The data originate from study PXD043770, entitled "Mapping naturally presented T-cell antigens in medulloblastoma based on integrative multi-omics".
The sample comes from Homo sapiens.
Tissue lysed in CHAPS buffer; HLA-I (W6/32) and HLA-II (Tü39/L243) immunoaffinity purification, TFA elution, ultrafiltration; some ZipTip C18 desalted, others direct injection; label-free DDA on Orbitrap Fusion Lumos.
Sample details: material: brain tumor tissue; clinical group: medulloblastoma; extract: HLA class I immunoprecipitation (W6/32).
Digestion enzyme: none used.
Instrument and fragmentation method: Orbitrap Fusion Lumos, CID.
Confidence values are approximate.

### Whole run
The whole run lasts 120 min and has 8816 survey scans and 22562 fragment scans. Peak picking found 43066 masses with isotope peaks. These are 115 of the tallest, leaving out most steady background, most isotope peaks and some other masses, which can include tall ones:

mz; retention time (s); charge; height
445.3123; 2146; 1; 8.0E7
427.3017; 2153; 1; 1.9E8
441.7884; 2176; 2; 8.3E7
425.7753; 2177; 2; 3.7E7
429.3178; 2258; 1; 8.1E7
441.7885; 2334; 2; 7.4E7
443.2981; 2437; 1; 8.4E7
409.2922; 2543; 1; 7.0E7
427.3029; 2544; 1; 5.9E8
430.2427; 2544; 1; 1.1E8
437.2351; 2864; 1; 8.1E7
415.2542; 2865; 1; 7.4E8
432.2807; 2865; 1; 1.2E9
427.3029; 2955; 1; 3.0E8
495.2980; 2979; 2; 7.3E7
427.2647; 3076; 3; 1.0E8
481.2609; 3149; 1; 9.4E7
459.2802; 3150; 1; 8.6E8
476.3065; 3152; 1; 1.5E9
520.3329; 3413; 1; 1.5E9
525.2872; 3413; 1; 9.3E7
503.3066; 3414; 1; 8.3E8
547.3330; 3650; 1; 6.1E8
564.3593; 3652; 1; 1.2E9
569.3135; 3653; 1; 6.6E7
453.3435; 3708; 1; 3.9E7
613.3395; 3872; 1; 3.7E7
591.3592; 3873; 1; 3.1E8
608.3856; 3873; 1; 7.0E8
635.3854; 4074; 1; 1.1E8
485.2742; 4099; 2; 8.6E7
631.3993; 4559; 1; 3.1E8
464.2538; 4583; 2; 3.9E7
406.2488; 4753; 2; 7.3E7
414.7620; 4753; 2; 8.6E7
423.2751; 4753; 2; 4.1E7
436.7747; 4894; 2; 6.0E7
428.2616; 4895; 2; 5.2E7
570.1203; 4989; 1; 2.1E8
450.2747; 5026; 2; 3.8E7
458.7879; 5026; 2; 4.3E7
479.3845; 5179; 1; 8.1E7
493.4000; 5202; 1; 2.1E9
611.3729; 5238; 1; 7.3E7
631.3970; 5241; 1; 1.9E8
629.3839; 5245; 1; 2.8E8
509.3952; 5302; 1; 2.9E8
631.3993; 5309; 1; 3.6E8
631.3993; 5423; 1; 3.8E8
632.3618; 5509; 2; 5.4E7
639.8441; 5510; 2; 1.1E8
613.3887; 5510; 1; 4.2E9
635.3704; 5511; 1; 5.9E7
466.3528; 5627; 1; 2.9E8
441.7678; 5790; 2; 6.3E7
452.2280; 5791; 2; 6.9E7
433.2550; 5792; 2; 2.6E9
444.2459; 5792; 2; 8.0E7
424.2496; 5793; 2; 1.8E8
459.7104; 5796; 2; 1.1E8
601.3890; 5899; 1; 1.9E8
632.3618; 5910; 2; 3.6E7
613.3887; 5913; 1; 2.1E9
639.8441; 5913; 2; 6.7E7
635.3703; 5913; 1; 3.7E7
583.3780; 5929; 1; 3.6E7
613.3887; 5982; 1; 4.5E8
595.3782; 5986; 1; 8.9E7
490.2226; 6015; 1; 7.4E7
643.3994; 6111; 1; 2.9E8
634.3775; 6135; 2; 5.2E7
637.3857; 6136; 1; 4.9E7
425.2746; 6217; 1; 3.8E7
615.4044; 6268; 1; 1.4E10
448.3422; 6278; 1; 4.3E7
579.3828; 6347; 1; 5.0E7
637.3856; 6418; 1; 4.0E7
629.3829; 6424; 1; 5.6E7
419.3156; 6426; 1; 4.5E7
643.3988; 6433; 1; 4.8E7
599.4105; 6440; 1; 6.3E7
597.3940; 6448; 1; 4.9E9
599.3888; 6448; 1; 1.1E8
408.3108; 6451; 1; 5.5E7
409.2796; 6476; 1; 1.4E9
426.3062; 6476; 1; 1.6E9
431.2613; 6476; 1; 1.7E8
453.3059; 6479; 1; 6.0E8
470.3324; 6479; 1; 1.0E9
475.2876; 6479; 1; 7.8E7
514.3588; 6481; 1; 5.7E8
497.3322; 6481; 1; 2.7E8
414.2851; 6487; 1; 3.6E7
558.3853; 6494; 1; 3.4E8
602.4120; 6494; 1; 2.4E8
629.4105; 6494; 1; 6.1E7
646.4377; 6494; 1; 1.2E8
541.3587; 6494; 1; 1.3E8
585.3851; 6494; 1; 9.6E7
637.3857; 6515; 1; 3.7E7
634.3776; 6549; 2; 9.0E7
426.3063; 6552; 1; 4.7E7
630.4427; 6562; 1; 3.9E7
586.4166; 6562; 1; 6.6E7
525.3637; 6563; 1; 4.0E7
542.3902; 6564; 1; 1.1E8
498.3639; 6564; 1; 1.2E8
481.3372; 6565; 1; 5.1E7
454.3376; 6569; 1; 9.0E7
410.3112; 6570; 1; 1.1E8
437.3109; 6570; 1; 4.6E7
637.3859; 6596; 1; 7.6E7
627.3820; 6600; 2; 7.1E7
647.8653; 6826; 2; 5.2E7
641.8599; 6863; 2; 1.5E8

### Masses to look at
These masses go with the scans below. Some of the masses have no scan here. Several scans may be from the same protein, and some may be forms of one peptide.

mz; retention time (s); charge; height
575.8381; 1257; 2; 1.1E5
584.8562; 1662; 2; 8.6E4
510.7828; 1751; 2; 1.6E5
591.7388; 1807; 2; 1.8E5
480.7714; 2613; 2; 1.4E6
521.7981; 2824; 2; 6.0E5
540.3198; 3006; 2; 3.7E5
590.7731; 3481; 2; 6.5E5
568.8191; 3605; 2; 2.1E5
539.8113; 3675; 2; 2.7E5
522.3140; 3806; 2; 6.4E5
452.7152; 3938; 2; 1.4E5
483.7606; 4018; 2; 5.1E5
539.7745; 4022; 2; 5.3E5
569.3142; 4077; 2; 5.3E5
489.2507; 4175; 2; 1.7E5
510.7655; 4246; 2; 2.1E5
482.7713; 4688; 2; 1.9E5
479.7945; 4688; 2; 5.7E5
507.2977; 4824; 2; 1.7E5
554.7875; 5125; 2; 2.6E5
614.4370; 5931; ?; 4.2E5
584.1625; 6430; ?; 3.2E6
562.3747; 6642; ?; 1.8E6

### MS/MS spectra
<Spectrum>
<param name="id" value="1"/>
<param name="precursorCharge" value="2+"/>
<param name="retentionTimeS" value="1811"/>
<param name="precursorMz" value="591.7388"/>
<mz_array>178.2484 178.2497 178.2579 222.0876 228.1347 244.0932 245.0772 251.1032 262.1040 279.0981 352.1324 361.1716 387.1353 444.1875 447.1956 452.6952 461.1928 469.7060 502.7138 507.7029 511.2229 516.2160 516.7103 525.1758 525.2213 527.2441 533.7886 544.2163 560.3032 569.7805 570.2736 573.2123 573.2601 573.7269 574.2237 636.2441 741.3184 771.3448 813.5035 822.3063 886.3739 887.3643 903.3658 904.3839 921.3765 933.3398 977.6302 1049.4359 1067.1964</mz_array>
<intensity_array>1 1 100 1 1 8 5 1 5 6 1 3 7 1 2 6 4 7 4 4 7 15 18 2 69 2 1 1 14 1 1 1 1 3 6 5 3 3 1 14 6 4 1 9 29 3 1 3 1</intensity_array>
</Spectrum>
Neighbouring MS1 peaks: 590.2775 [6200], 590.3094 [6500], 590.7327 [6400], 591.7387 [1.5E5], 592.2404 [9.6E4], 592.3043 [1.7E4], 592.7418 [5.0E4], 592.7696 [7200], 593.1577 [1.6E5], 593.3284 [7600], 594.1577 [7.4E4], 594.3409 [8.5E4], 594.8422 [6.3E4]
What each peak is: 262.1040 [y2], 361.1716 [y3], 741.3184 [y7], 904.3839 [y8], 452.6952 [y8^2], 279.0981 [b2], 636.2441 [b5], 822.3063 [b7], 921.3765 [b8], 461.1928 [b8^2], 1049.4359 [b9], 525.2213 [b9^2], 244.0932 [y2-18], 245.0772 [y2-17], 886.3739 [y8-18], 903.3658 [b8-18], 516.2160 [b9-18^2], 516.7103 [b9-17^2], 251.1032 [a2], 228.1347 [VQ internal]
Best match: YDYGHGEVQD, firm

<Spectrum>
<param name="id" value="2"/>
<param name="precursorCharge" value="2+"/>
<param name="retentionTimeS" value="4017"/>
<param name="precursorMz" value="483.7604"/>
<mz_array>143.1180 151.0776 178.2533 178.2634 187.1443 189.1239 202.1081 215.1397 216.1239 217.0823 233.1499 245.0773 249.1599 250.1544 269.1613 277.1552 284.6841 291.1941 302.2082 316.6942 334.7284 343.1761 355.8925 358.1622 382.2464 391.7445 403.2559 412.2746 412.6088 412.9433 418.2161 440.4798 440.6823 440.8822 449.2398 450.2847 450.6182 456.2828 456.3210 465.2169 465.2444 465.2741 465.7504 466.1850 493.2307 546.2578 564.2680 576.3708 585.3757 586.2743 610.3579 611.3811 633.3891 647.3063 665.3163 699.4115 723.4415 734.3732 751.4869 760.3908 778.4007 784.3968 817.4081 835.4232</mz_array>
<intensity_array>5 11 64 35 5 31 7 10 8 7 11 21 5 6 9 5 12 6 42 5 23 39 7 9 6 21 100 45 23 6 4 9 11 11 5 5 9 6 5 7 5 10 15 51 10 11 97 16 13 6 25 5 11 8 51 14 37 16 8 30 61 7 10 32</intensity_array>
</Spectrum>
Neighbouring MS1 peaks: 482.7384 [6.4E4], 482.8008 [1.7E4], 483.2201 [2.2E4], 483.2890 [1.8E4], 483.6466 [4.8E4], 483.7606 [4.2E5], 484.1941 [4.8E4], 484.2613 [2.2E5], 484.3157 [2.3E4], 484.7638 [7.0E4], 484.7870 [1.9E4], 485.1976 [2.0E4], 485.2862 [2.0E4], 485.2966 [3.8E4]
What each peak is: 189.1239 [y2], 302.2082 [y3], 403.2559 [y4], 277.1552 [b2], 493.2307 [b4], 564.2680 [b5], 665.3163 [b6], 778.4007 [b7], 835.4232 [b8], 456.2828 [y5-18], 546.2578 [b5-18], 647.3063 [b6-18], 760.3908 [b7-18], 817.4081 [b8-18], 249.1599 [a2], 187.1443 [TI-28 internal], 215.1397 [TI internal], 217.0823 [SE internal]
Best match: YLSEATIGL, firm

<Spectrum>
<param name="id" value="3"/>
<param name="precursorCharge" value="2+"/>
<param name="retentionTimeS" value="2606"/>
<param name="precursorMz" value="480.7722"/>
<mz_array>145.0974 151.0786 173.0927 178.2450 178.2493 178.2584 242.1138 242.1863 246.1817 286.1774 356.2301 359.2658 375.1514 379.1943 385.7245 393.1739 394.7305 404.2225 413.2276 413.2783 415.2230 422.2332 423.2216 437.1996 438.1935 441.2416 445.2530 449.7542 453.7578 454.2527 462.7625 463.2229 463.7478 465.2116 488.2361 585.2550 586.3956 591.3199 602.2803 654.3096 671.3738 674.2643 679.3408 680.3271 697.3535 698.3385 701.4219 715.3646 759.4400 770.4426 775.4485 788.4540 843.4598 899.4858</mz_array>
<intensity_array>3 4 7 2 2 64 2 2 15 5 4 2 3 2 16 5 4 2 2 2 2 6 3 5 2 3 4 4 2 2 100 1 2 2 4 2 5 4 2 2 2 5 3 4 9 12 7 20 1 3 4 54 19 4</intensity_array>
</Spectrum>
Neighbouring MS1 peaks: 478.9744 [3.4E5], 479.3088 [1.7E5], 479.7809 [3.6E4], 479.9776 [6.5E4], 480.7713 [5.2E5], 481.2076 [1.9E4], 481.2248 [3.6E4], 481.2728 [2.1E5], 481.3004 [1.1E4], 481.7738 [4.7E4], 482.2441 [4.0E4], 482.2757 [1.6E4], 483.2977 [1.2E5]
What each peak is: 246.1817 [y2], 359.2658 [y3], 586.3956 [y5], 701.4219 [y6], 788.4540 [y7], 394.7305 [y7^2], 445.2530 [y8^2], 173.0927 [b2], 375.1514 [b4], 488.2361 [b5], 602.2803 [b6], 715.3646 [b7], 843.4598 [b8], 422.2332 [b8^2], 770.4426 [y7-18], 385.7245 [y7-18^2], 242.1138 [b3-18], 585.2550 [b6-17], 697.3535 [b7-18], 698.3385 [b7-17], 413.2276 [b8-18^2], 145.0974 [a2], 242.1863 [IK internal], 356.2301 [NIK internal]
Best match: ATSDLNIKV, firm

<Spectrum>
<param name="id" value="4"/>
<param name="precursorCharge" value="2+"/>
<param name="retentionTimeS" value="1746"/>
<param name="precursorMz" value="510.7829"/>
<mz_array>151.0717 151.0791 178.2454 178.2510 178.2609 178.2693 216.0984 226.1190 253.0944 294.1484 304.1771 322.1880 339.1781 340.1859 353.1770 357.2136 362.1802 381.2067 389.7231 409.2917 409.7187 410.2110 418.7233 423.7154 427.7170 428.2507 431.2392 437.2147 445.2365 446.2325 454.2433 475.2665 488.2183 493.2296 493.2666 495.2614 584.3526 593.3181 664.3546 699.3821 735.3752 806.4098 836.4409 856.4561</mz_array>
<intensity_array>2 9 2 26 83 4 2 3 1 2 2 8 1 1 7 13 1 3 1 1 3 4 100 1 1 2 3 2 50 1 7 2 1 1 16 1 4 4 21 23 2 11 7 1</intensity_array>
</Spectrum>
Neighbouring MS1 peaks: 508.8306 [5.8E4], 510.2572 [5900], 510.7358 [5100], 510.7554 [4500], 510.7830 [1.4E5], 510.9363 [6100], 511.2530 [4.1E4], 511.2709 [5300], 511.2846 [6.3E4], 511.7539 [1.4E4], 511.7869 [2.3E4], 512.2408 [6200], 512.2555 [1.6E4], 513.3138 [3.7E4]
What each peak is: 357.2136 [y3], 428.2507 [y4], 584.3526 [y5], 699.3821 [y6], 836.4409 [y7], 418.7233 [y7^2], 475.2665 [y8^2], 322.1880 [b3], 437.2147 [b4], 593.3181 [b5], 664.3546 [b6], 381.2067 [b7^2], 445.2365 [b8^2], 340.1859 [y3-17], 409.7187 [y7-18^2], 410.2110 [y7-17^2], 304.1771 [b3-18], 226.1190 [PQ internal], 253.0944 [HD internal]
Best match: ALHDRAPQL, firm

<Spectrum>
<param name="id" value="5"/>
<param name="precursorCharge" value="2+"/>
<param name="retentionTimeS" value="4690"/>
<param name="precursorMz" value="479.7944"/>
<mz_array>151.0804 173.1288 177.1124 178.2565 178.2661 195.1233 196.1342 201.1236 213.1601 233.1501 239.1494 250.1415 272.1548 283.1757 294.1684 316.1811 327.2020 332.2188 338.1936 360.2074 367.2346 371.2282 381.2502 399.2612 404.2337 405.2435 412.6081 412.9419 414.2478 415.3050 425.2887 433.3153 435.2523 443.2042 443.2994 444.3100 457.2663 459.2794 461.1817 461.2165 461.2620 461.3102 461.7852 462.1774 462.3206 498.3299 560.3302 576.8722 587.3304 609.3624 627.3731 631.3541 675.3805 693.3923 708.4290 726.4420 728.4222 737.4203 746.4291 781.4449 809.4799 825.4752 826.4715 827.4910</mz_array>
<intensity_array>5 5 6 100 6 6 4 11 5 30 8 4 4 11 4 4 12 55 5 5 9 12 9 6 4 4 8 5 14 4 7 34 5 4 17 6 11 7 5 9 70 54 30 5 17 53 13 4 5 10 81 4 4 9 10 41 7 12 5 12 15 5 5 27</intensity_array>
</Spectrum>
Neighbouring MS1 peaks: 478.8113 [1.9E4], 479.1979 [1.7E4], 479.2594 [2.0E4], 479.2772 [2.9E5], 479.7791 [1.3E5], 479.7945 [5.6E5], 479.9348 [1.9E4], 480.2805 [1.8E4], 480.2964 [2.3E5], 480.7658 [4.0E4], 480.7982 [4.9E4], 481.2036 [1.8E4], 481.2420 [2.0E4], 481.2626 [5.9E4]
What each peak is: 233.1501 [y2], 332.2188 [y3], 461.2620 [y4], 560.3302 [y5], 746.4291 [y7], 213.1601 [b2], 399.2612 [b4], 498.3299 [b5], 627.3731 [b6], 726.4420 [b7], 827.4910 [b8], 728.4222 [y7-18], 381.2502 [b4-18], 609.3624 [b6-18], 708.4290 [b7-18], 809.4799 [b8-18], 173.1288 [LS-28 internal], 201.1236 [LS internal]
Best match: VLSVVEVTL, firm

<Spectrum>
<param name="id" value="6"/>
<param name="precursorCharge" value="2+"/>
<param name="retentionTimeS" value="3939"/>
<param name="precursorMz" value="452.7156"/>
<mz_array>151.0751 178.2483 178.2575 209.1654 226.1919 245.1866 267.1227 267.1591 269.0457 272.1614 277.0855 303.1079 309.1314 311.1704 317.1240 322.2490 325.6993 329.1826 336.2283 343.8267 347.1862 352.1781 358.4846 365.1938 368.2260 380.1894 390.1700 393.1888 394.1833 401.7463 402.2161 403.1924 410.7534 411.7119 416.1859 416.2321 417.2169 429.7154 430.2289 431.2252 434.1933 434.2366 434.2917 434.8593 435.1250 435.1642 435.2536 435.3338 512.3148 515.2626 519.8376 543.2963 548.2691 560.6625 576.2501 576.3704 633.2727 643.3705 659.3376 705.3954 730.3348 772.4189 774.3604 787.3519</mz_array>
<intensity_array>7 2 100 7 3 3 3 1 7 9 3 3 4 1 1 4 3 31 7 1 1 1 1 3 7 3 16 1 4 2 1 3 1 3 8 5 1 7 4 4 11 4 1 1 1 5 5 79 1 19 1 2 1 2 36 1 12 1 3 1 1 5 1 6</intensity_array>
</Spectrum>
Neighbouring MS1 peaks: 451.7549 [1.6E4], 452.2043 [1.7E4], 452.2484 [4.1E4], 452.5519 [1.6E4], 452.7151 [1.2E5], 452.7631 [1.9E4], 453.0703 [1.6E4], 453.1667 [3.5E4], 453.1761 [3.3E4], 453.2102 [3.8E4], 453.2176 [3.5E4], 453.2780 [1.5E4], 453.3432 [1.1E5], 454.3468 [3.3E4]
What each peak is: 272.1614 [y3], 329.1826 [y4], 515.2626 [y5], 277.0855 [b2], 390.1700 [b3], 576.2501 [b4], 633.2727 [b5], 787.3519 [b7], 311.1704 [y4-18]
Best match: M[Oxidation]ELWGPGV, firm

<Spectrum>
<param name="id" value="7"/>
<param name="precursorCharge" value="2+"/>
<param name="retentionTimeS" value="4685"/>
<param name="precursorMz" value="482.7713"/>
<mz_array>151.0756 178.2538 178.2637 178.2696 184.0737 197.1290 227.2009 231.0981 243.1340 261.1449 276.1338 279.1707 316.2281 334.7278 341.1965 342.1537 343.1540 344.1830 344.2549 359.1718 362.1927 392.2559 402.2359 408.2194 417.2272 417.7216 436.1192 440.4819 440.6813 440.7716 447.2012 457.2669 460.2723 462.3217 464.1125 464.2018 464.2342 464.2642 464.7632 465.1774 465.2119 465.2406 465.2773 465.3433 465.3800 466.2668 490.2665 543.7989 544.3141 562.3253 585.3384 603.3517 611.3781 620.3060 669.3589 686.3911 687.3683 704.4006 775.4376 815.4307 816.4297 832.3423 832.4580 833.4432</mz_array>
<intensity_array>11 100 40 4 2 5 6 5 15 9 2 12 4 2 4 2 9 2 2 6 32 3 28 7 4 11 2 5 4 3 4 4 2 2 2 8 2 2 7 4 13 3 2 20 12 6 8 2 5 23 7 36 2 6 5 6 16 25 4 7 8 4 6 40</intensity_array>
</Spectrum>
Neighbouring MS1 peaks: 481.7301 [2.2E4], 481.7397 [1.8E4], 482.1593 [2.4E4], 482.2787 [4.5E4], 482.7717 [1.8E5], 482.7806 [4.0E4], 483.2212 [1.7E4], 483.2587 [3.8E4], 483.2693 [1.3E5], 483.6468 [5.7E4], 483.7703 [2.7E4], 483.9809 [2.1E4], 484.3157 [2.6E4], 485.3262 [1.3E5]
What each peak is: 261.1449 [y2], 362.1927 [y3], 276.1338 [b2], 490.2665 [b4], 603.3517 [b5], 704.4006 [b6], 833.4432 [b7], 243.1340 [y2-18], 344.1830 [y3-18], 457.2669 [y4-18], 359.1718 [b3-18], 585.3384 [b5-18], 686.3911 [b6-18], 687.3683 [b6-17], 815.4307 [b7-18]
Best match: FQTILTEI, good
Likely co-fragmented peptide: FLSTINVGL [z=2] - 402.2359 [y4], 562.3253 [b5], 775.4376 [b7], 832.4580 [b8]

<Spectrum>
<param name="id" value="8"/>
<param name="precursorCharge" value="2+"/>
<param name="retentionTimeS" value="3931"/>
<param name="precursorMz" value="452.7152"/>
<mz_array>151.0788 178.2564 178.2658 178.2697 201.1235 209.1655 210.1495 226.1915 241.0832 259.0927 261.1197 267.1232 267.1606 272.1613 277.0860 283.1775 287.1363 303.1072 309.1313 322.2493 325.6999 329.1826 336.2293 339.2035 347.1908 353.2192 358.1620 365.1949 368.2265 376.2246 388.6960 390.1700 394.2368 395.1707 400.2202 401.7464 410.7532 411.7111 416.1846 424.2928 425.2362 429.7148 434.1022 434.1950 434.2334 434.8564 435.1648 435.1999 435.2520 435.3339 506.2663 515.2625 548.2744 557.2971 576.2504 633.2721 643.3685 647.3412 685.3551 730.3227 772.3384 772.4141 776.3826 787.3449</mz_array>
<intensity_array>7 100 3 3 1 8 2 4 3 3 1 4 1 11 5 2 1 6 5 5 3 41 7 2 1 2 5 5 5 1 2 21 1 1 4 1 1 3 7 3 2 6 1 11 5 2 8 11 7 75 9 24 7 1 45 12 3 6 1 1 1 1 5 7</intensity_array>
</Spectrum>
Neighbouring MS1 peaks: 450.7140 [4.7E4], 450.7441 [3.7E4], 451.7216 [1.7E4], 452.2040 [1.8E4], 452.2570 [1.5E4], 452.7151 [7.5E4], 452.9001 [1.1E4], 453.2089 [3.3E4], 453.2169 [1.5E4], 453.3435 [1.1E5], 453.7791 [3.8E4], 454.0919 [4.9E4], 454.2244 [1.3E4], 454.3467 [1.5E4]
Same precursor as scan 6 and at about the same time. Shared peaks include that scan's b2, b3, b4, b5, b7, y3, y4 and y5.
What each peak is: 272.1613 [y3], 329.1826 [y4], 515.2625 [y5], 277.0860 [b2], 390.1700 [b3], 576.2504 [b4], 633.2721 [b5], 730.3227 [b6], 787.3449 [b7]
Best match: M[Oxidation]ELWGPGV, firm

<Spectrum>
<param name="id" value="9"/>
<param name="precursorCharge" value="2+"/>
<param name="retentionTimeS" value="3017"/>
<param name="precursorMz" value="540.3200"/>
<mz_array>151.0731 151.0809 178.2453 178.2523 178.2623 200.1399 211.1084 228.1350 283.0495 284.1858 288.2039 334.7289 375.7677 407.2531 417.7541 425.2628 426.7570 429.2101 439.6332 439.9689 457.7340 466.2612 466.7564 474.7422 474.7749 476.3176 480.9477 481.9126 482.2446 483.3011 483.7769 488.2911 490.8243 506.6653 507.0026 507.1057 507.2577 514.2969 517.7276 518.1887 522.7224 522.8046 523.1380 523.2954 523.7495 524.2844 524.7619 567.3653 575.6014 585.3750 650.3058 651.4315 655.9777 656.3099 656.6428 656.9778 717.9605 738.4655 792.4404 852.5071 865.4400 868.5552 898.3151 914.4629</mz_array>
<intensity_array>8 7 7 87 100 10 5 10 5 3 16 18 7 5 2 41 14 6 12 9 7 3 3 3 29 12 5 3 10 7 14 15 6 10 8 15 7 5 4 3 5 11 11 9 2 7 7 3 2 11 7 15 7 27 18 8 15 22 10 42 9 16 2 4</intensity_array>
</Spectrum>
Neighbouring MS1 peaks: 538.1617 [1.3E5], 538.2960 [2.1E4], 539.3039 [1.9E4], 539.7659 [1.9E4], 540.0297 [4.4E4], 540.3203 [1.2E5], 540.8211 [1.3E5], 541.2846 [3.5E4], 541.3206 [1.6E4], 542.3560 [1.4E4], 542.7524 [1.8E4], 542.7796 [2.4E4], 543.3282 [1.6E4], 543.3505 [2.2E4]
What each peak is: 288.2039 [y2], 425.2628 [y3], 651.4315 [y5], 738.4655 [y6], 852.5071 [y7], 426.7570 [y7^2], 483.3011 [y8^2], 228.1350 [b2], 429.2101 [b4], 792.4404 [b7], 474.7749 [b8^2], 407.2531 [y3-18], 417.7541 [y7-18^2], 211.1084 [b2-17], 524.2844 [b5-18], 466.2612 [b8-17^2], 200.1399 [a2]
Best match: NLNSIIHRL, firm

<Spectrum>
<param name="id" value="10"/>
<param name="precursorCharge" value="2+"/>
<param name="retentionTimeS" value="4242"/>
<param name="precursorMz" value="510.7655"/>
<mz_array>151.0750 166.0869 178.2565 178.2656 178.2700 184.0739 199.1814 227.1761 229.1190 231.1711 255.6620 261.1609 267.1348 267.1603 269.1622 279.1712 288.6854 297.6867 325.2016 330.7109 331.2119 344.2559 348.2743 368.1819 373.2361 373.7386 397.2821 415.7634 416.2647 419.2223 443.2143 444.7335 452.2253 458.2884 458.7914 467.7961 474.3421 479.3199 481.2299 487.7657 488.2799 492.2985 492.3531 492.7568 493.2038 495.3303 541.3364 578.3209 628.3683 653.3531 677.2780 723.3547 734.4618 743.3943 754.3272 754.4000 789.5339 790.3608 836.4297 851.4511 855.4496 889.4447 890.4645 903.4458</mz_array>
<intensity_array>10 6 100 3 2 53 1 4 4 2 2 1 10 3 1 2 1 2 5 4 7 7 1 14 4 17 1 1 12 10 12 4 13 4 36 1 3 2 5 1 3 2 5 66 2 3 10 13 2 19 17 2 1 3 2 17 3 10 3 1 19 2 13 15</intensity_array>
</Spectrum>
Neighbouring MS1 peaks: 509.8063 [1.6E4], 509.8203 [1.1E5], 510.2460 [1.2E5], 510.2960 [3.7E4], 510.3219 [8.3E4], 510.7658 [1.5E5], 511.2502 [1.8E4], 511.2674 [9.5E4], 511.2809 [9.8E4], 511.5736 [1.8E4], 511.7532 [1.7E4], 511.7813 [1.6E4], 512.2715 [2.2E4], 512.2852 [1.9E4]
What each peak is: 166.0869 [y1], 267.1348 [y2], 368.1819 [y3], 578.3209 [y5], 229.1190 [b2], 443.2143 [b4], 653.3531 [b6], 754.4000 [b7], 855.4496 [b8], 903.4458 [y8-18]
Best match: VEVDPITTF, firm
Likely co-fragmented peptide: GLKELSDFL [z=2] - 279.1712 [y2], 481.2299 [y4], 541.3364 [b5], 628.3683 [b6], 723.3547 [y6], 743.3943 [b7], 851.4511 [y7], 890.4645 [b8]

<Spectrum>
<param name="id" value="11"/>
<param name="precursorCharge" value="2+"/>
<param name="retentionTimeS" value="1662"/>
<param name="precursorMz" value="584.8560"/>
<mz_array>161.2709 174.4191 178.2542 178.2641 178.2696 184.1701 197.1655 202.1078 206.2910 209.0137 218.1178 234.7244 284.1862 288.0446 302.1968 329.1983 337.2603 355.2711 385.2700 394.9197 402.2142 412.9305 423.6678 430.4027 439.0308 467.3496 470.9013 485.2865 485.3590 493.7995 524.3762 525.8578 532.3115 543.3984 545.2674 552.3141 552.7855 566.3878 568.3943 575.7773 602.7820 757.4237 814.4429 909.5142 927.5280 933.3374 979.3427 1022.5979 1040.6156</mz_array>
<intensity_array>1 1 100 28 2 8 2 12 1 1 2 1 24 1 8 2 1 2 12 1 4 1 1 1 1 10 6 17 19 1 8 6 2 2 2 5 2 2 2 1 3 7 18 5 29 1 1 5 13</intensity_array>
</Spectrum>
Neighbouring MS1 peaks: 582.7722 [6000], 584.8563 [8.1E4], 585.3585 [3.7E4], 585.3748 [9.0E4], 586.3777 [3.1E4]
What each peak is: 532.3115 [y5], 757.4237 [y7], 814.4429 [y8], 927.5280 [y9], 1040.6156 [y10], 355.2711 [b3], 909.5142 [b9], 1022.5979 [b10], 337.2603 [b3-18]
Best match: KILGPQGNTIK, firm

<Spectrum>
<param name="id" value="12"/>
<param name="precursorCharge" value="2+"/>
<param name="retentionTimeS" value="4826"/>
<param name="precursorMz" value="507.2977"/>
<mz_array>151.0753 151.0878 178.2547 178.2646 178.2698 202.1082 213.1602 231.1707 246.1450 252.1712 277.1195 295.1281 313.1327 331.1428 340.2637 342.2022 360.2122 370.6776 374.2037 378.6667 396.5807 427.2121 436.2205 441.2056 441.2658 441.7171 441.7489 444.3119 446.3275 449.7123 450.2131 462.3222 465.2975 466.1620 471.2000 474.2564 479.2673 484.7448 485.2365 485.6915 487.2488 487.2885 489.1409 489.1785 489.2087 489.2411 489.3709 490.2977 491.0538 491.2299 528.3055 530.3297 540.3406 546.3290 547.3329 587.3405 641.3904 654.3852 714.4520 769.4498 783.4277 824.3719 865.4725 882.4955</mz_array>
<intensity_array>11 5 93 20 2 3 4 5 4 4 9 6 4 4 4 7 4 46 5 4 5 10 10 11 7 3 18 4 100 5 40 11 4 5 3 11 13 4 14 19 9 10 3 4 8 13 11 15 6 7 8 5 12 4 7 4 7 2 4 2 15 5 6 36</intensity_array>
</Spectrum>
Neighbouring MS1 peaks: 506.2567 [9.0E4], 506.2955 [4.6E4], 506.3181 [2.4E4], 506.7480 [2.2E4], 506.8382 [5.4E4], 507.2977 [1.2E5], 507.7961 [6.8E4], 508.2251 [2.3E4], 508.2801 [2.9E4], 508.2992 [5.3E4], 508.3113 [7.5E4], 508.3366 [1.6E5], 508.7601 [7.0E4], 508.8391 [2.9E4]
What each peak is: 231.1707 [y2], 360.2122 [y3], 474.2564 [y4], 587.3405 [y5], 540.3406 [b5], 654.3852 [b6], 783.4277 [b7], 882.4955 [b8], 213.1602 [y2-18], 342.2022 [y3-18], 865.4725 [b8-17]
Best match: LLAELNEVL, good

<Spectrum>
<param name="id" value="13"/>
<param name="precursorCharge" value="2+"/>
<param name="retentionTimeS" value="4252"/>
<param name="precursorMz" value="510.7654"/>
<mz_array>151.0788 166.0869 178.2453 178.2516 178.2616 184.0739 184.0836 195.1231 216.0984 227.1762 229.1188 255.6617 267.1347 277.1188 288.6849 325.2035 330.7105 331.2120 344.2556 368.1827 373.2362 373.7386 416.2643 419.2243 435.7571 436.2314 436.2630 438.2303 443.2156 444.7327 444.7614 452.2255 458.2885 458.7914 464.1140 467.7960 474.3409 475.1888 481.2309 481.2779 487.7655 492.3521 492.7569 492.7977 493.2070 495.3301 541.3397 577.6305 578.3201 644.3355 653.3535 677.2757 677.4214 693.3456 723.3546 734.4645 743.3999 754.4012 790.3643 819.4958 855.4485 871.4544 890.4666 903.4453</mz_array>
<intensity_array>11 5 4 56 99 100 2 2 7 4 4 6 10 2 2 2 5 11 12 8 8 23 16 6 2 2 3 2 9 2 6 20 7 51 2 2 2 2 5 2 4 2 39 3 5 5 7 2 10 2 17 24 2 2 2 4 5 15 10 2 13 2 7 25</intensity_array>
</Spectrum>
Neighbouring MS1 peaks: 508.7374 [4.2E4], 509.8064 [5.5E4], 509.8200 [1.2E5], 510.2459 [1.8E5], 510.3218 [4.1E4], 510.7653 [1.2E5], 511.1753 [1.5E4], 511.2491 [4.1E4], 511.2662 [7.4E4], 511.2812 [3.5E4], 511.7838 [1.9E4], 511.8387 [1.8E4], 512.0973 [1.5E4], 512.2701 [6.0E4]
Same precursor as scan 10 and at about the same time. Shared peaks include scan 10's b4, b6, b7, b8, y1, y2, y3 and y5.
What each peak is: 166.0869 [y1], 267.1347 [y2], 368.1827 [y3], 578.3201 [y5], 693.3456 [y6], 229.1188 [b2], 443.2156 [b4], 653.3535 [b6], 754.4012 [b7], 855.4485 [b8], 903.4453 [y8-18]
Best match: VEVDPITTF, firm
Likely co-fragmented peptide: GLKELSDFL [z=2] - 481.2309 [y4], 541.3397 [b5], 723.3546 [y6], 743.3999 [b7], 890.4666 [b8]

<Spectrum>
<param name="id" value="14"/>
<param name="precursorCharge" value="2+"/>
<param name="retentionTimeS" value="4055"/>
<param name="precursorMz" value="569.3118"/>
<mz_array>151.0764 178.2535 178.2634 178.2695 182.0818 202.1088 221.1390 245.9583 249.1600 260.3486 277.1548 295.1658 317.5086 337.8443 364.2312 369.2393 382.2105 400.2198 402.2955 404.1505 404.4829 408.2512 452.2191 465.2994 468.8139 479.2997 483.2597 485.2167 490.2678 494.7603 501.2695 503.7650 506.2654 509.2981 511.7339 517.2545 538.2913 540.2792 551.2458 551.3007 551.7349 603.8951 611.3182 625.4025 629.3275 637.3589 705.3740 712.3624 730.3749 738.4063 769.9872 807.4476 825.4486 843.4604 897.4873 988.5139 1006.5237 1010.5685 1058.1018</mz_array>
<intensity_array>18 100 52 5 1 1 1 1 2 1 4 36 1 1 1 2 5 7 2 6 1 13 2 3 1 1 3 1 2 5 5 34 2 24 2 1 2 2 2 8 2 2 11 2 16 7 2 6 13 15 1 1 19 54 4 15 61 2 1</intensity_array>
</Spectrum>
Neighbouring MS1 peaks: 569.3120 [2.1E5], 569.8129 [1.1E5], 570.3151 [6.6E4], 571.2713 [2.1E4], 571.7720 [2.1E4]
What each peak is: 295.1658 [y2], 408.2512 [y3], 509.2981 [y4], 637.3589 [y6], 738.4063 [y7], 400.2198 [b5], 501.2695 [b6], 629.3275 [b8], 730.3749 [b9], 843.4604 [b10], 1006.5237 [b11], 277.1548 [y2-18], 382.2105 [b5-18], 483.2597 [b6-18], 540.2792 [b7-18], 611.3182 [b8-18], 712.3624 [b9-18], 825.4486 [b10-18], 988.5139 [b11-18]
Best match: IGTGATGATLYL, firm

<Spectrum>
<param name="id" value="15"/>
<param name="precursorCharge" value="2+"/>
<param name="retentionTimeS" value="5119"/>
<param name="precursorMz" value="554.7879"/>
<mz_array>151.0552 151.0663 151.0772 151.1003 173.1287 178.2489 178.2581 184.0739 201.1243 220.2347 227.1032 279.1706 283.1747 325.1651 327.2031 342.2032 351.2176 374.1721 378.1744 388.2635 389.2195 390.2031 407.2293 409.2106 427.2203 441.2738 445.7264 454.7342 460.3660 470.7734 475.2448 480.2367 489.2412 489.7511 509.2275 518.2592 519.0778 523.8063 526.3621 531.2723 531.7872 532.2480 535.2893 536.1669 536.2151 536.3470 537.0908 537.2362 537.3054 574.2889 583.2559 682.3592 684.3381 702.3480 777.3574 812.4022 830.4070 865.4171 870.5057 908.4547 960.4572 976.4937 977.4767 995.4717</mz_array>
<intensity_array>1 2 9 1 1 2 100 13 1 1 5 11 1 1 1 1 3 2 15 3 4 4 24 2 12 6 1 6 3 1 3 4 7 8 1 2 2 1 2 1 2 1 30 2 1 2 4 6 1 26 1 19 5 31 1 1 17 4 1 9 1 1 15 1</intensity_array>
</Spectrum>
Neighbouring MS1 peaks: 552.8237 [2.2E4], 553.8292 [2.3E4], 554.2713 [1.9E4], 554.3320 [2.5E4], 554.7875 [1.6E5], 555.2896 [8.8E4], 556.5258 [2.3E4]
What each peak is: 279.1706 [y2], 407.2293 [y3], 535.2893 [y4], 682.3592 [y5], 908.4547 [y7], 201.1243 [b2], 427.2203 [b4], 574.2889 [b5], 702.3480 [b6], 830.4070 [b7], 977.4767 [b8], 389.2195 [y3-18], 390.2031 [y3-17], 518.2592 [y4-17], 409.2106 [b4-18], 684.3381 [b6-18], 812.4022 [b7-18], 960.4572 [b8-17], 173.1287 [a2], 227.1032 [PE internal], 374.1721 [PEF internal], 777.3574 [PEFQQF internal]
Best match: SLPEFQQFL, firm

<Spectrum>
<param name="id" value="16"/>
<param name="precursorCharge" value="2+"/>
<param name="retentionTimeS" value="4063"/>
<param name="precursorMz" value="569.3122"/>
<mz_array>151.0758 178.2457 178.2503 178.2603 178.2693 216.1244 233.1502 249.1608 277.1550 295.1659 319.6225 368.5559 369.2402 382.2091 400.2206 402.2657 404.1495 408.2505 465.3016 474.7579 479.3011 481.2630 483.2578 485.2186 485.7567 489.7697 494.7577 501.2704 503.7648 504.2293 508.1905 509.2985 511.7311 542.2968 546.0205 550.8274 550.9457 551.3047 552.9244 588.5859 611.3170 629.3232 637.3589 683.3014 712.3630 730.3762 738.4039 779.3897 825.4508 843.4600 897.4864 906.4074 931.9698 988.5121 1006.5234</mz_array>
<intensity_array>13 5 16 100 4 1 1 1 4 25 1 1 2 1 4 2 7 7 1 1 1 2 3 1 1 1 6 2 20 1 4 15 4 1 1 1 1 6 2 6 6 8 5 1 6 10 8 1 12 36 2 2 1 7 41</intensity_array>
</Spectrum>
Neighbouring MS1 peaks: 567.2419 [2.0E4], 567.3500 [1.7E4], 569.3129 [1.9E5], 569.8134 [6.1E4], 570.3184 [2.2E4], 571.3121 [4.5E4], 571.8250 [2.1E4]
The same precursor as scan 14 and at about the same time. The peaks in common include that scan's b9, b10, b11, y2, y3, y4, y6 and y7.
What each peak is: 295.1659 [y2], 408.2505 [y3], 509.2985 [y4], 637.3589 [y6], 738.4039 [y7], 400.2206 [b5], 501.2704 [b6], 629.3232 [b8], 730.3762 [b9], 843.4600 [b10], 1006.5234 [b11], 277.1550 [y2-18], 382.2091 [b5-18], 483.2578 [b6-18], 611.3170 [b8-18], 712.3630 [b9-18], 825.4508 [b10-18], 988.5121 [b11-18]
Best match: IGTGATGATLYL, firm

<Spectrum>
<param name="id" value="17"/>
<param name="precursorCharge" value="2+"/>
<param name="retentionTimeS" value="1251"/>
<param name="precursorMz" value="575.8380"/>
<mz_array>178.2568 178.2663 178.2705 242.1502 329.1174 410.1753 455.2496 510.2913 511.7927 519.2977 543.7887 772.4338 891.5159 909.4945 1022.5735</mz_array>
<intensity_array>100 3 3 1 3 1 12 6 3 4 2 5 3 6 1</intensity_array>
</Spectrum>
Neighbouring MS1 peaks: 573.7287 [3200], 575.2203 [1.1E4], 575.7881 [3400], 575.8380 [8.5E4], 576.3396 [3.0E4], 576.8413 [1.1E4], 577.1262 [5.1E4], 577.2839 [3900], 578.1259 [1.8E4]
What each peak is: 772.4338 [y6], 909.4945 [y7], 455.2496 [y7^2], 1022.5735 [y8], 511.7927 [y8^2], 891.5159 [b7], 510.2913 [b8^2], 242.1502 [y2-18]
Best match: KLHQRVEQL, firm

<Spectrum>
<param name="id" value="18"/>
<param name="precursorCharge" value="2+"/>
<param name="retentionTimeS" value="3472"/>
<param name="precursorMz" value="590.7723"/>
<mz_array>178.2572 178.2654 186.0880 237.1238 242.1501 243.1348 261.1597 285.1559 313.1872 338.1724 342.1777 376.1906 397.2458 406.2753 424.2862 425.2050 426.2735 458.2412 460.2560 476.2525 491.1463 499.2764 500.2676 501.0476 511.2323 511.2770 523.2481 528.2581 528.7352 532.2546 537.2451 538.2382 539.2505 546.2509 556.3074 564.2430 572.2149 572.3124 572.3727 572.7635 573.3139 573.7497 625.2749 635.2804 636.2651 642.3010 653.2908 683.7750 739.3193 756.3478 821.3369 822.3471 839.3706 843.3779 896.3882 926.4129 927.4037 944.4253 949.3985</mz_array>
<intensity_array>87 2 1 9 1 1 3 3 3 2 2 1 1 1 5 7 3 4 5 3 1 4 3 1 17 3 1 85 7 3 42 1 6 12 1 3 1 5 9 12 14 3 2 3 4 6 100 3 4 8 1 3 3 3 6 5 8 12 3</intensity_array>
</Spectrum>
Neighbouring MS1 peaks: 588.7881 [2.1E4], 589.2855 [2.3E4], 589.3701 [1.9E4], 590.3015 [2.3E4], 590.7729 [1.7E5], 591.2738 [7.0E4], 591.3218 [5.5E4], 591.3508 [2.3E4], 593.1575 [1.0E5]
What each peak is: 237.1238 [y2], 338.1724 [y3], 425.2050 [y4], 539.2505 [y5], 653.2908 [y6], 839.3706 [y7], 896.3882 [y8], 186.0880 [b2], 285.1559 [b3], 342.1777 [b4], 528.2581 [b5], 642.3010 [b6], 756.3478 [b7], 843.3779 [b8], 944.4253 [b9], 635.2804 [y6-18], 636.2651 [y6-17], 822.3471 [y7-17], 511.2323 [b5-17], 625.2749 [b6-17], 739.3193 [b7-17], 926.4129 [b9-18], 927.4037 [b9-17]
Best match: ANVGWNNSTFA, firm

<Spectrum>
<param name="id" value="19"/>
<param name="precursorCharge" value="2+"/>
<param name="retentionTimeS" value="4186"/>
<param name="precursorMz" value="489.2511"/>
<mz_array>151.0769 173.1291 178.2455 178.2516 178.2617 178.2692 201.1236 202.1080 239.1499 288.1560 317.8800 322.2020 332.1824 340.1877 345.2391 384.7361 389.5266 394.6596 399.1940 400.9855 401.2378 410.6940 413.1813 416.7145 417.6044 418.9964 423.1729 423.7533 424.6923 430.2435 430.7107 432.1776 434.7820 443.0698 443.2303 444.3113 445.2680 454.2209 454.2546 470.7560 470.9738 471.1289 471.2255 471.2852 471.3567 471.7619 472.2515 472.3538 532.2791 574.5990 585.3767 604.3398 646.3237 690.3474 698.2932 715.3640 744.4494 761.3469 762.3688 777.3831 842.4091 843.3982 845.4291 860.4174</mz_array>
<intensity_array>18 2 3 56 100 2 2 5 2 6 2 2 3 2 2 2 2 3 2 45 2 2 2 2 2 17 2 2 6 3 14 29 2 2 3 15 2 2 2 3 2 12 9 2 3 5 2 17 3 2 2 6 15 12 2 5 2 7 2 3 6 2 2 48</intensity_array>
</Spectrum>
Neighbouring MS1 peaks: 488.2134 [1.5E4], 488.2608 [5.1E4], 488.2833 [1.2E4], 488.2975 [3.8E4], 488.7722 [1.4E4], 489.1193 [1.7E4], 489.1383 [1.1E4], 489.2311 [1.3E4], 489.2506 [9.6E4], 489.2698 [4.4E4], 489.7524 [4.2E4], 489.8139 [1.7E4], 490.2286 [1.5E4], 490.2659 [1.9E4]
What each peak is: 332.1824 [y3], 690.3474 [y6], 777.3831 [y7], 201.1236 [b2], 288.1560 [b3], 532.2791 [b5], 646.3237 [b6], 761.3469 [b7], 860.4174 [b8], 842.4091 [b8-18], 843.3982 [b8-17], 173.1291 [a2]
Best match: SLSPFNDVV, firm

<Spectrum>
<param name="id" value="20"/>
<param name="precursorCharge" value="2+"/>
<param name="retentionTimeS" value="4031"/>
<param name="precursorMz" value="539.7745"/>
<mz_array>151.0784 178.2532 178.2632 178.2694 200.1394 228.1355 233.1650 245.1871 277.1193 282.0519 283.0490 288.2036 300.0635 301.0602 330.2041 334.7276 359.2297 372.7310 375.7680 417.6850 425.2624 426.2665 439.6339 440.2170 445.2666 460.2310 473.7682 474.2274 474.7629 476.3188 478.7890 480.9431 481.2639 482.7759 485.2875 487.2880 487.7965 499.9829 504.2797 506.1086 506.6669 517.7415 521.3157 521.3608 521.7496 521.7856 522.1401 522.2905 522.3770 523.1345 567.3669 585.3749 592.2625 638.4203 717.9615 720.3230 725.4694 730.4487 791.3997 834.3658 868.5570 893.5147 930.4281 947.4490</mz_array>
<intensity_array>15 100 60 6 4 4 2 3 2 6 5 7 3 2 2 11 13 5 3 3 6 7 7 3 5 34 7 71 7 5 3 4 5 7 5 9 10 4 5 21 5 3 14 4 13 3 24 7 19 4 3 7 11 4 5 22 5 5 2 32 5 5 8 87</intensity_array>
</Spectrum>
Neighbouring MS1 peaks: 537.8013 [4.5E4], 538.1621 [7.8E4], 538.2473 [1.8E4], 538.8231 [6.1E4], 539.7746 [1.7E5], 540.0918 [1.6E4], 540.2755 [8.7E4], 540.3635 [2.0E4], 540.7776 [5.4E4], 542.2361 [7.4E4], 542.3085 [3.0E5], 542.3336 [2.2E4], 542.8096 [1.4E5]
What each peak is: 245.1871 [y2], 359.2297 [y3], 487.2880 [y4], 592.2625 [b5], 720.3230 [b6], 834.3658 [b7], 947.4490 [b8], 930.4281 [b8-17], 233.1650 [a2]
Best match: FLSDEQNIL, firm

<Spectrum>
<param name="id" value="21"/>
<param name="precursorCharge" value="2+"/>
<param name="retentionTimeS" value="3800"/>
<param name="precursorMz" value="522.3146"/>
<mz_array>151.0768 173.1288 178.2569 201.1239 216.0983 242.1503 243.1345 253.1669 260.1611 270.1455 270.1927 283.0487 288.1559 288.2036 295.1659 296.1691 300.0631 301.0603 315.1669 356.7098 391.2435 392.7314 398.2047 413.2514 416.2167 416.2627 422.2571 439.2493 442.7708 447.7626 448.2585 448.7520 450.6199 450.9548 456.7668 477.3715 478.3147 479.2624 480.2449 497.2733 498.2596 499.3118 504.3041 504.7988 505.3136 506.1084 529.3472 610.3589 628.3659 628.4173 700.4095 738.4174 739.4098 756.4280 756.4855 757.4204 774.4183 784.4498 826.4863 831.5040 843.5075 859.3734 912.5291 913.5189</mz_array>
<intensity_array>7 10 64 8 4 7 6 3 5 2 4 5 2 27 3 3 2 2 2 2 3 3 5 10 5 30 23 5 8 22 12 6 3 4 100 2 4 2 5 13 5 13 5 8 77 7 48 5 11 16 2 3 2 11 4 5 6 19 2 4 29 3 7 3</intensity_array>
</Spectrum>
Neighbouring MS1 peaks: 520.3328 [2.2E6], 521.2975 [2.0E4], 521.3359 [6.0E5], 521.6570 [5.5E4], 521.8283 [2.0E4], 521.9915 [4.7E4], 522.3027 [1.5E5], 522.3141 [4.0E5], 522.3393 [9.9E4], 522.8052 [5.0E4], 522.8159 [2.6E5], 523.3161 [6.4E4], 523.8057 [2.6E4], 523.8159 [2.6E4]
What each peak is: 288.2036 [y2], 416.2627 [y3], 529.3472 [y4], 628.4173 [y5], 843.5075 [y7], 422.2571 [y7^2], 201.1239 [b2], 288.1559 [b3], 416.2167 [b4], 628.3659 [b6], 756.4280 [b7], 912.5291 [b8], 456.7668 [b8^2], 270.1927 [y2-18], 826.4863 [y7-17], 413.2514 [y7-18^2], 270.1455 [b3-18], 398.2047 [b4-18], 497.2733 [b5-18], 498.2596 [b5-17], 610.3589 [b6-18], 738.4174 [b7-18], 447.7626 [b8-18^2], 448.2585 [b8-17^2], 173.1288 [a2], 260.1611 [a3], 216.0983 [SQ internal], 242.1503 [LQ internal], 315.1669 [SQV internal]
Best match: SLSQVLQRL, firm

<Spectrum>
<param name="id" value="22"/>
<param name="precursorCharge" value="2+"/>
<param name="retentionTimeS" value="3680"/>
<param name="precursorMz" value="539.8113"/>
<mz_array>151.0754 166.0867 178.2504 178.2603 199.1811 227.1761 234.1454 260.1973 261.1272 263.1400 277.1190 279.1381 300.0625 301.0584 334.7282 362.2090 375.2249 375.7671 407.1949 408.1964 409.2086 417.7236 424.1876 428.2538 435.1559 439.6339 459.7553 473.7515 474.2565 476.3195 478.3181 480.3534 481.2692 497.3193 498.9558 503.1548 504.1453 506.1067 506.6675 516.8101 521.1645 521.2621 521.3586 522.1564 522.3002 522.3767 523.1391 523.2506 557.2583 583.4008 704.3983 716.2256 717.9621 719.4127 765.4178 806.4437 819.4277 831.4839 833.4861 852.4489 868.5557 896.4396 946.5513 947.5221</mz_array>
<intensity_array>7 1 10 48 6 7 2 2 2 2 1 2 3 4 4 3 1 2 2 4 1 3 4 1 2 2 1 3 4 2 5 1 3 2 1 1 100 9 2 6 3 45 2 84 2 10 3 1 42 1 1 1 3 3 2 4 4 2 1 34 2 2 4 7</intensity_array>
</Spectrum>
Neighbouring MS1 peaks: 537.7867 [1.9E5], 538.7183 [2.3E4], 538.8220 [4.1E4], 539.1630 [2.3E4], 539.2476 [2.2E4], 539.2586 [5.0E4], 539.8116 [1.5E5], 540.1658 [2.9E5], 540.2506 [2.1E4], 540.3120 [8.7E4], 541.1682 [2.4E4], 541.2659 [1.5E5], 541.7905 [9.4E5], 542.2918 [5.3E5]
What each peak is: 260.1973 [y2], 375.2249 [y3], 765.4178 [y6], 852.4489 [y7], 227.1761 [b2], 428.2538 [b4], 704.3983 [b6], 819.4277 [b7], 947.5221 [b8], 521.2621 [y4-17], 417.7236 [y7-18^2], 199.1811 [a2], 407.1949 [YDK internal]
Best match: LLSNLYDKL, firm

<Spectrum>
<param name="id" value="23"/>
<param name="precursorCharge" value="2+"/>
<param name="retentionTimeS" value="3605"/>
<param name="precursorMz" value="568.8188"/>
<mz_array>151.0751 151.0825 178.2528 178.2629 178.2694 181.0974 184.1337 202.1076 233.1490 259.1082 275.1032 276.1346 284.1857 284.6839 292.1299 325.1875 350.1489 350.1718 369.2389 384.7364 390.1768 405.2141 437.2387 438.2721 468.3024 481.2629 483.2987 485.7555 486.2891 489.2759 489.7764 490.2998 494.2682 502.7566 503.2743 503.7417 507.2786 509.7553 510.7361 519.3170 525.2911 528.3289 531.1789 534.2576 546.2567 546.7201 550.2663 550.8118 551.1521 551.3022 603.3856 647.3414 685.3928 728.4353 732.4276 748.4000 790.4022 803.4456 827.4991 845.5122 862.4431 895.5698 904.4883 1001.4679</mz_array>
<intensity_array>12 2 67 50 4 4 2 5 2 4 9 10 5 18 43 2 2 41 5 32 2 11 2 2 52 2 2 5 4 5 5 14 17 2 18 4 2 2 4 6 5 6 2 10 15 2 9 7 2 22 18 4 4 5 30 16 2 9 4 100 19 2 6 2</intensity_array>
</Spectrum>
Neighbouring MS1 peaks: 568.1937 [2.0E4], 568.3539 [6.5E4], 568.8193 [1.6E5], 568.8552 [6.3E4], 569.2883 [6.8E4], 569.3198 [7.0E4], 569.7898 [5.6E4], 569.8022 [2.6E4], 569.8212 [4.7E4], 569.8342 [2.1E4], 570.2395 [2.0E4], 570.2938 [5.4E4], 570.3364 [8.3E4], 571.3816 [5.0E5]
What each peak is: 233.1490 [y2], 490.2998 [y4], 603.3856 [y5], 732.4276 [y6], 845.5122 [y7], 292.1299 [b2], 405.2141 [b3], 534.2576 [b4], 647.3414 [b5], 803.4456 [b6], 904.4883 [b7], 503.2743 [b8^2], 827.4991 [y7-18], 275.1032 [b2-17], 494.2682 [b8-18^2]
Best match: YQLELRTTL, firm

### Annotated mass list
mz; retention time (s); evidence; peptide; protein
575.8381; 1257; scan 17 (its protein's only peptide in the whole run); KLHQRVEQL; CEBPD (rests on one peptide)
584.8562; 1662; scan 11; KILGPQGNTIK; KHDRBS1
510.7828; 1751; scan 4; ALHDRAPQL; ASH2L
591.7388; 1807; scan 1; YDYGHGEVQD; KHDRBS1
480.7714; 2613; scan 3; ATSDLNIKV; SGCB
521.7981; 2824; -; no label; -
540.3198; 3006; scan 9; NLNSIIHRL; CUX1
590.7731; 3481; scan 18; ANVGWNNSTFA; MIF
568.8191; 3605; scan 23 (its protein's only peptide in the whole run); YQLELRTTL; HLA-DQB1 (rests on one peptide)
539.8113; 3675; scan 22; LLSNLYDKL; IPO13
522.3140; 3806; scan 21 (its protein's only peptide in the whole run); SLSQVLQRL; BLOC1S5 (rests on one peptide)
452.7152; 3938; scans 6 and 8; M[Oxidation]ELWGPGV; COL14A1
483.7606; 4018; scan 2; YLSEATIGL; ALG11
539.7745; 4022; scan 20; FLSDEQNIL; CUX1
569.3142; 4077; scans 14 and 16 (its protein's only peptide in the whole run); IGTGATGATLYL; NDUFA4 (rests on one peptide)
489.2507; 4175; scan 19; SLSPFNDVV; RNF213
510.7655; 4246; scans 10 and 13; VEVDPITTF; COL14A1
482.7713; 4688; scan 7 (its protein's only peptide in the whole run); FQTILTEI; RAB11A (rests on one peptide)
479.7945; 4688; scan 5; VLSVVEVTL; RNF213
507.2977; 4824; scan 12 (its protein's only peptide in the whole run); LLAELNEVL; CC2D1A (rests on one peptide)
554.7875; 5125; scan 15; SLPEFQQFL; PLCG1
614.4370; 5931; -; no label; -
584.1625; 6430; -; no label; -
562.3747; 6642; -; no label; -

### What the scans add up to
- Scans 1 and 11: 2 peptides of KH domain-containing, RNA-binding, signal transduction-associated protein 1 (KHDRBS1, Q07666). These scans cover residues 175-185 and 397-406 of its 443 residues.
- Scans 5 and 19: 2 peptides of E3 ubiquitin-protein ligase RNF213 (RNF213, Q63HN8). These scans cover residues 4116-4124 and 5024-5032 of its 5207 residues.
- Scans 6, 8, 10 and 13: 2 peptides of Collagen alpha-1(XIV) chain (COL14A1, Q05707). These scans cover residues 580-588 and 1789-1796 of its 1796 residues.
- Scans 9 and 20: 2 peptides of Homeobox protein cut-like 1 (CUX1, P39880). These scans cover residues 613-621 and 1483-1491 of its 1505 residues.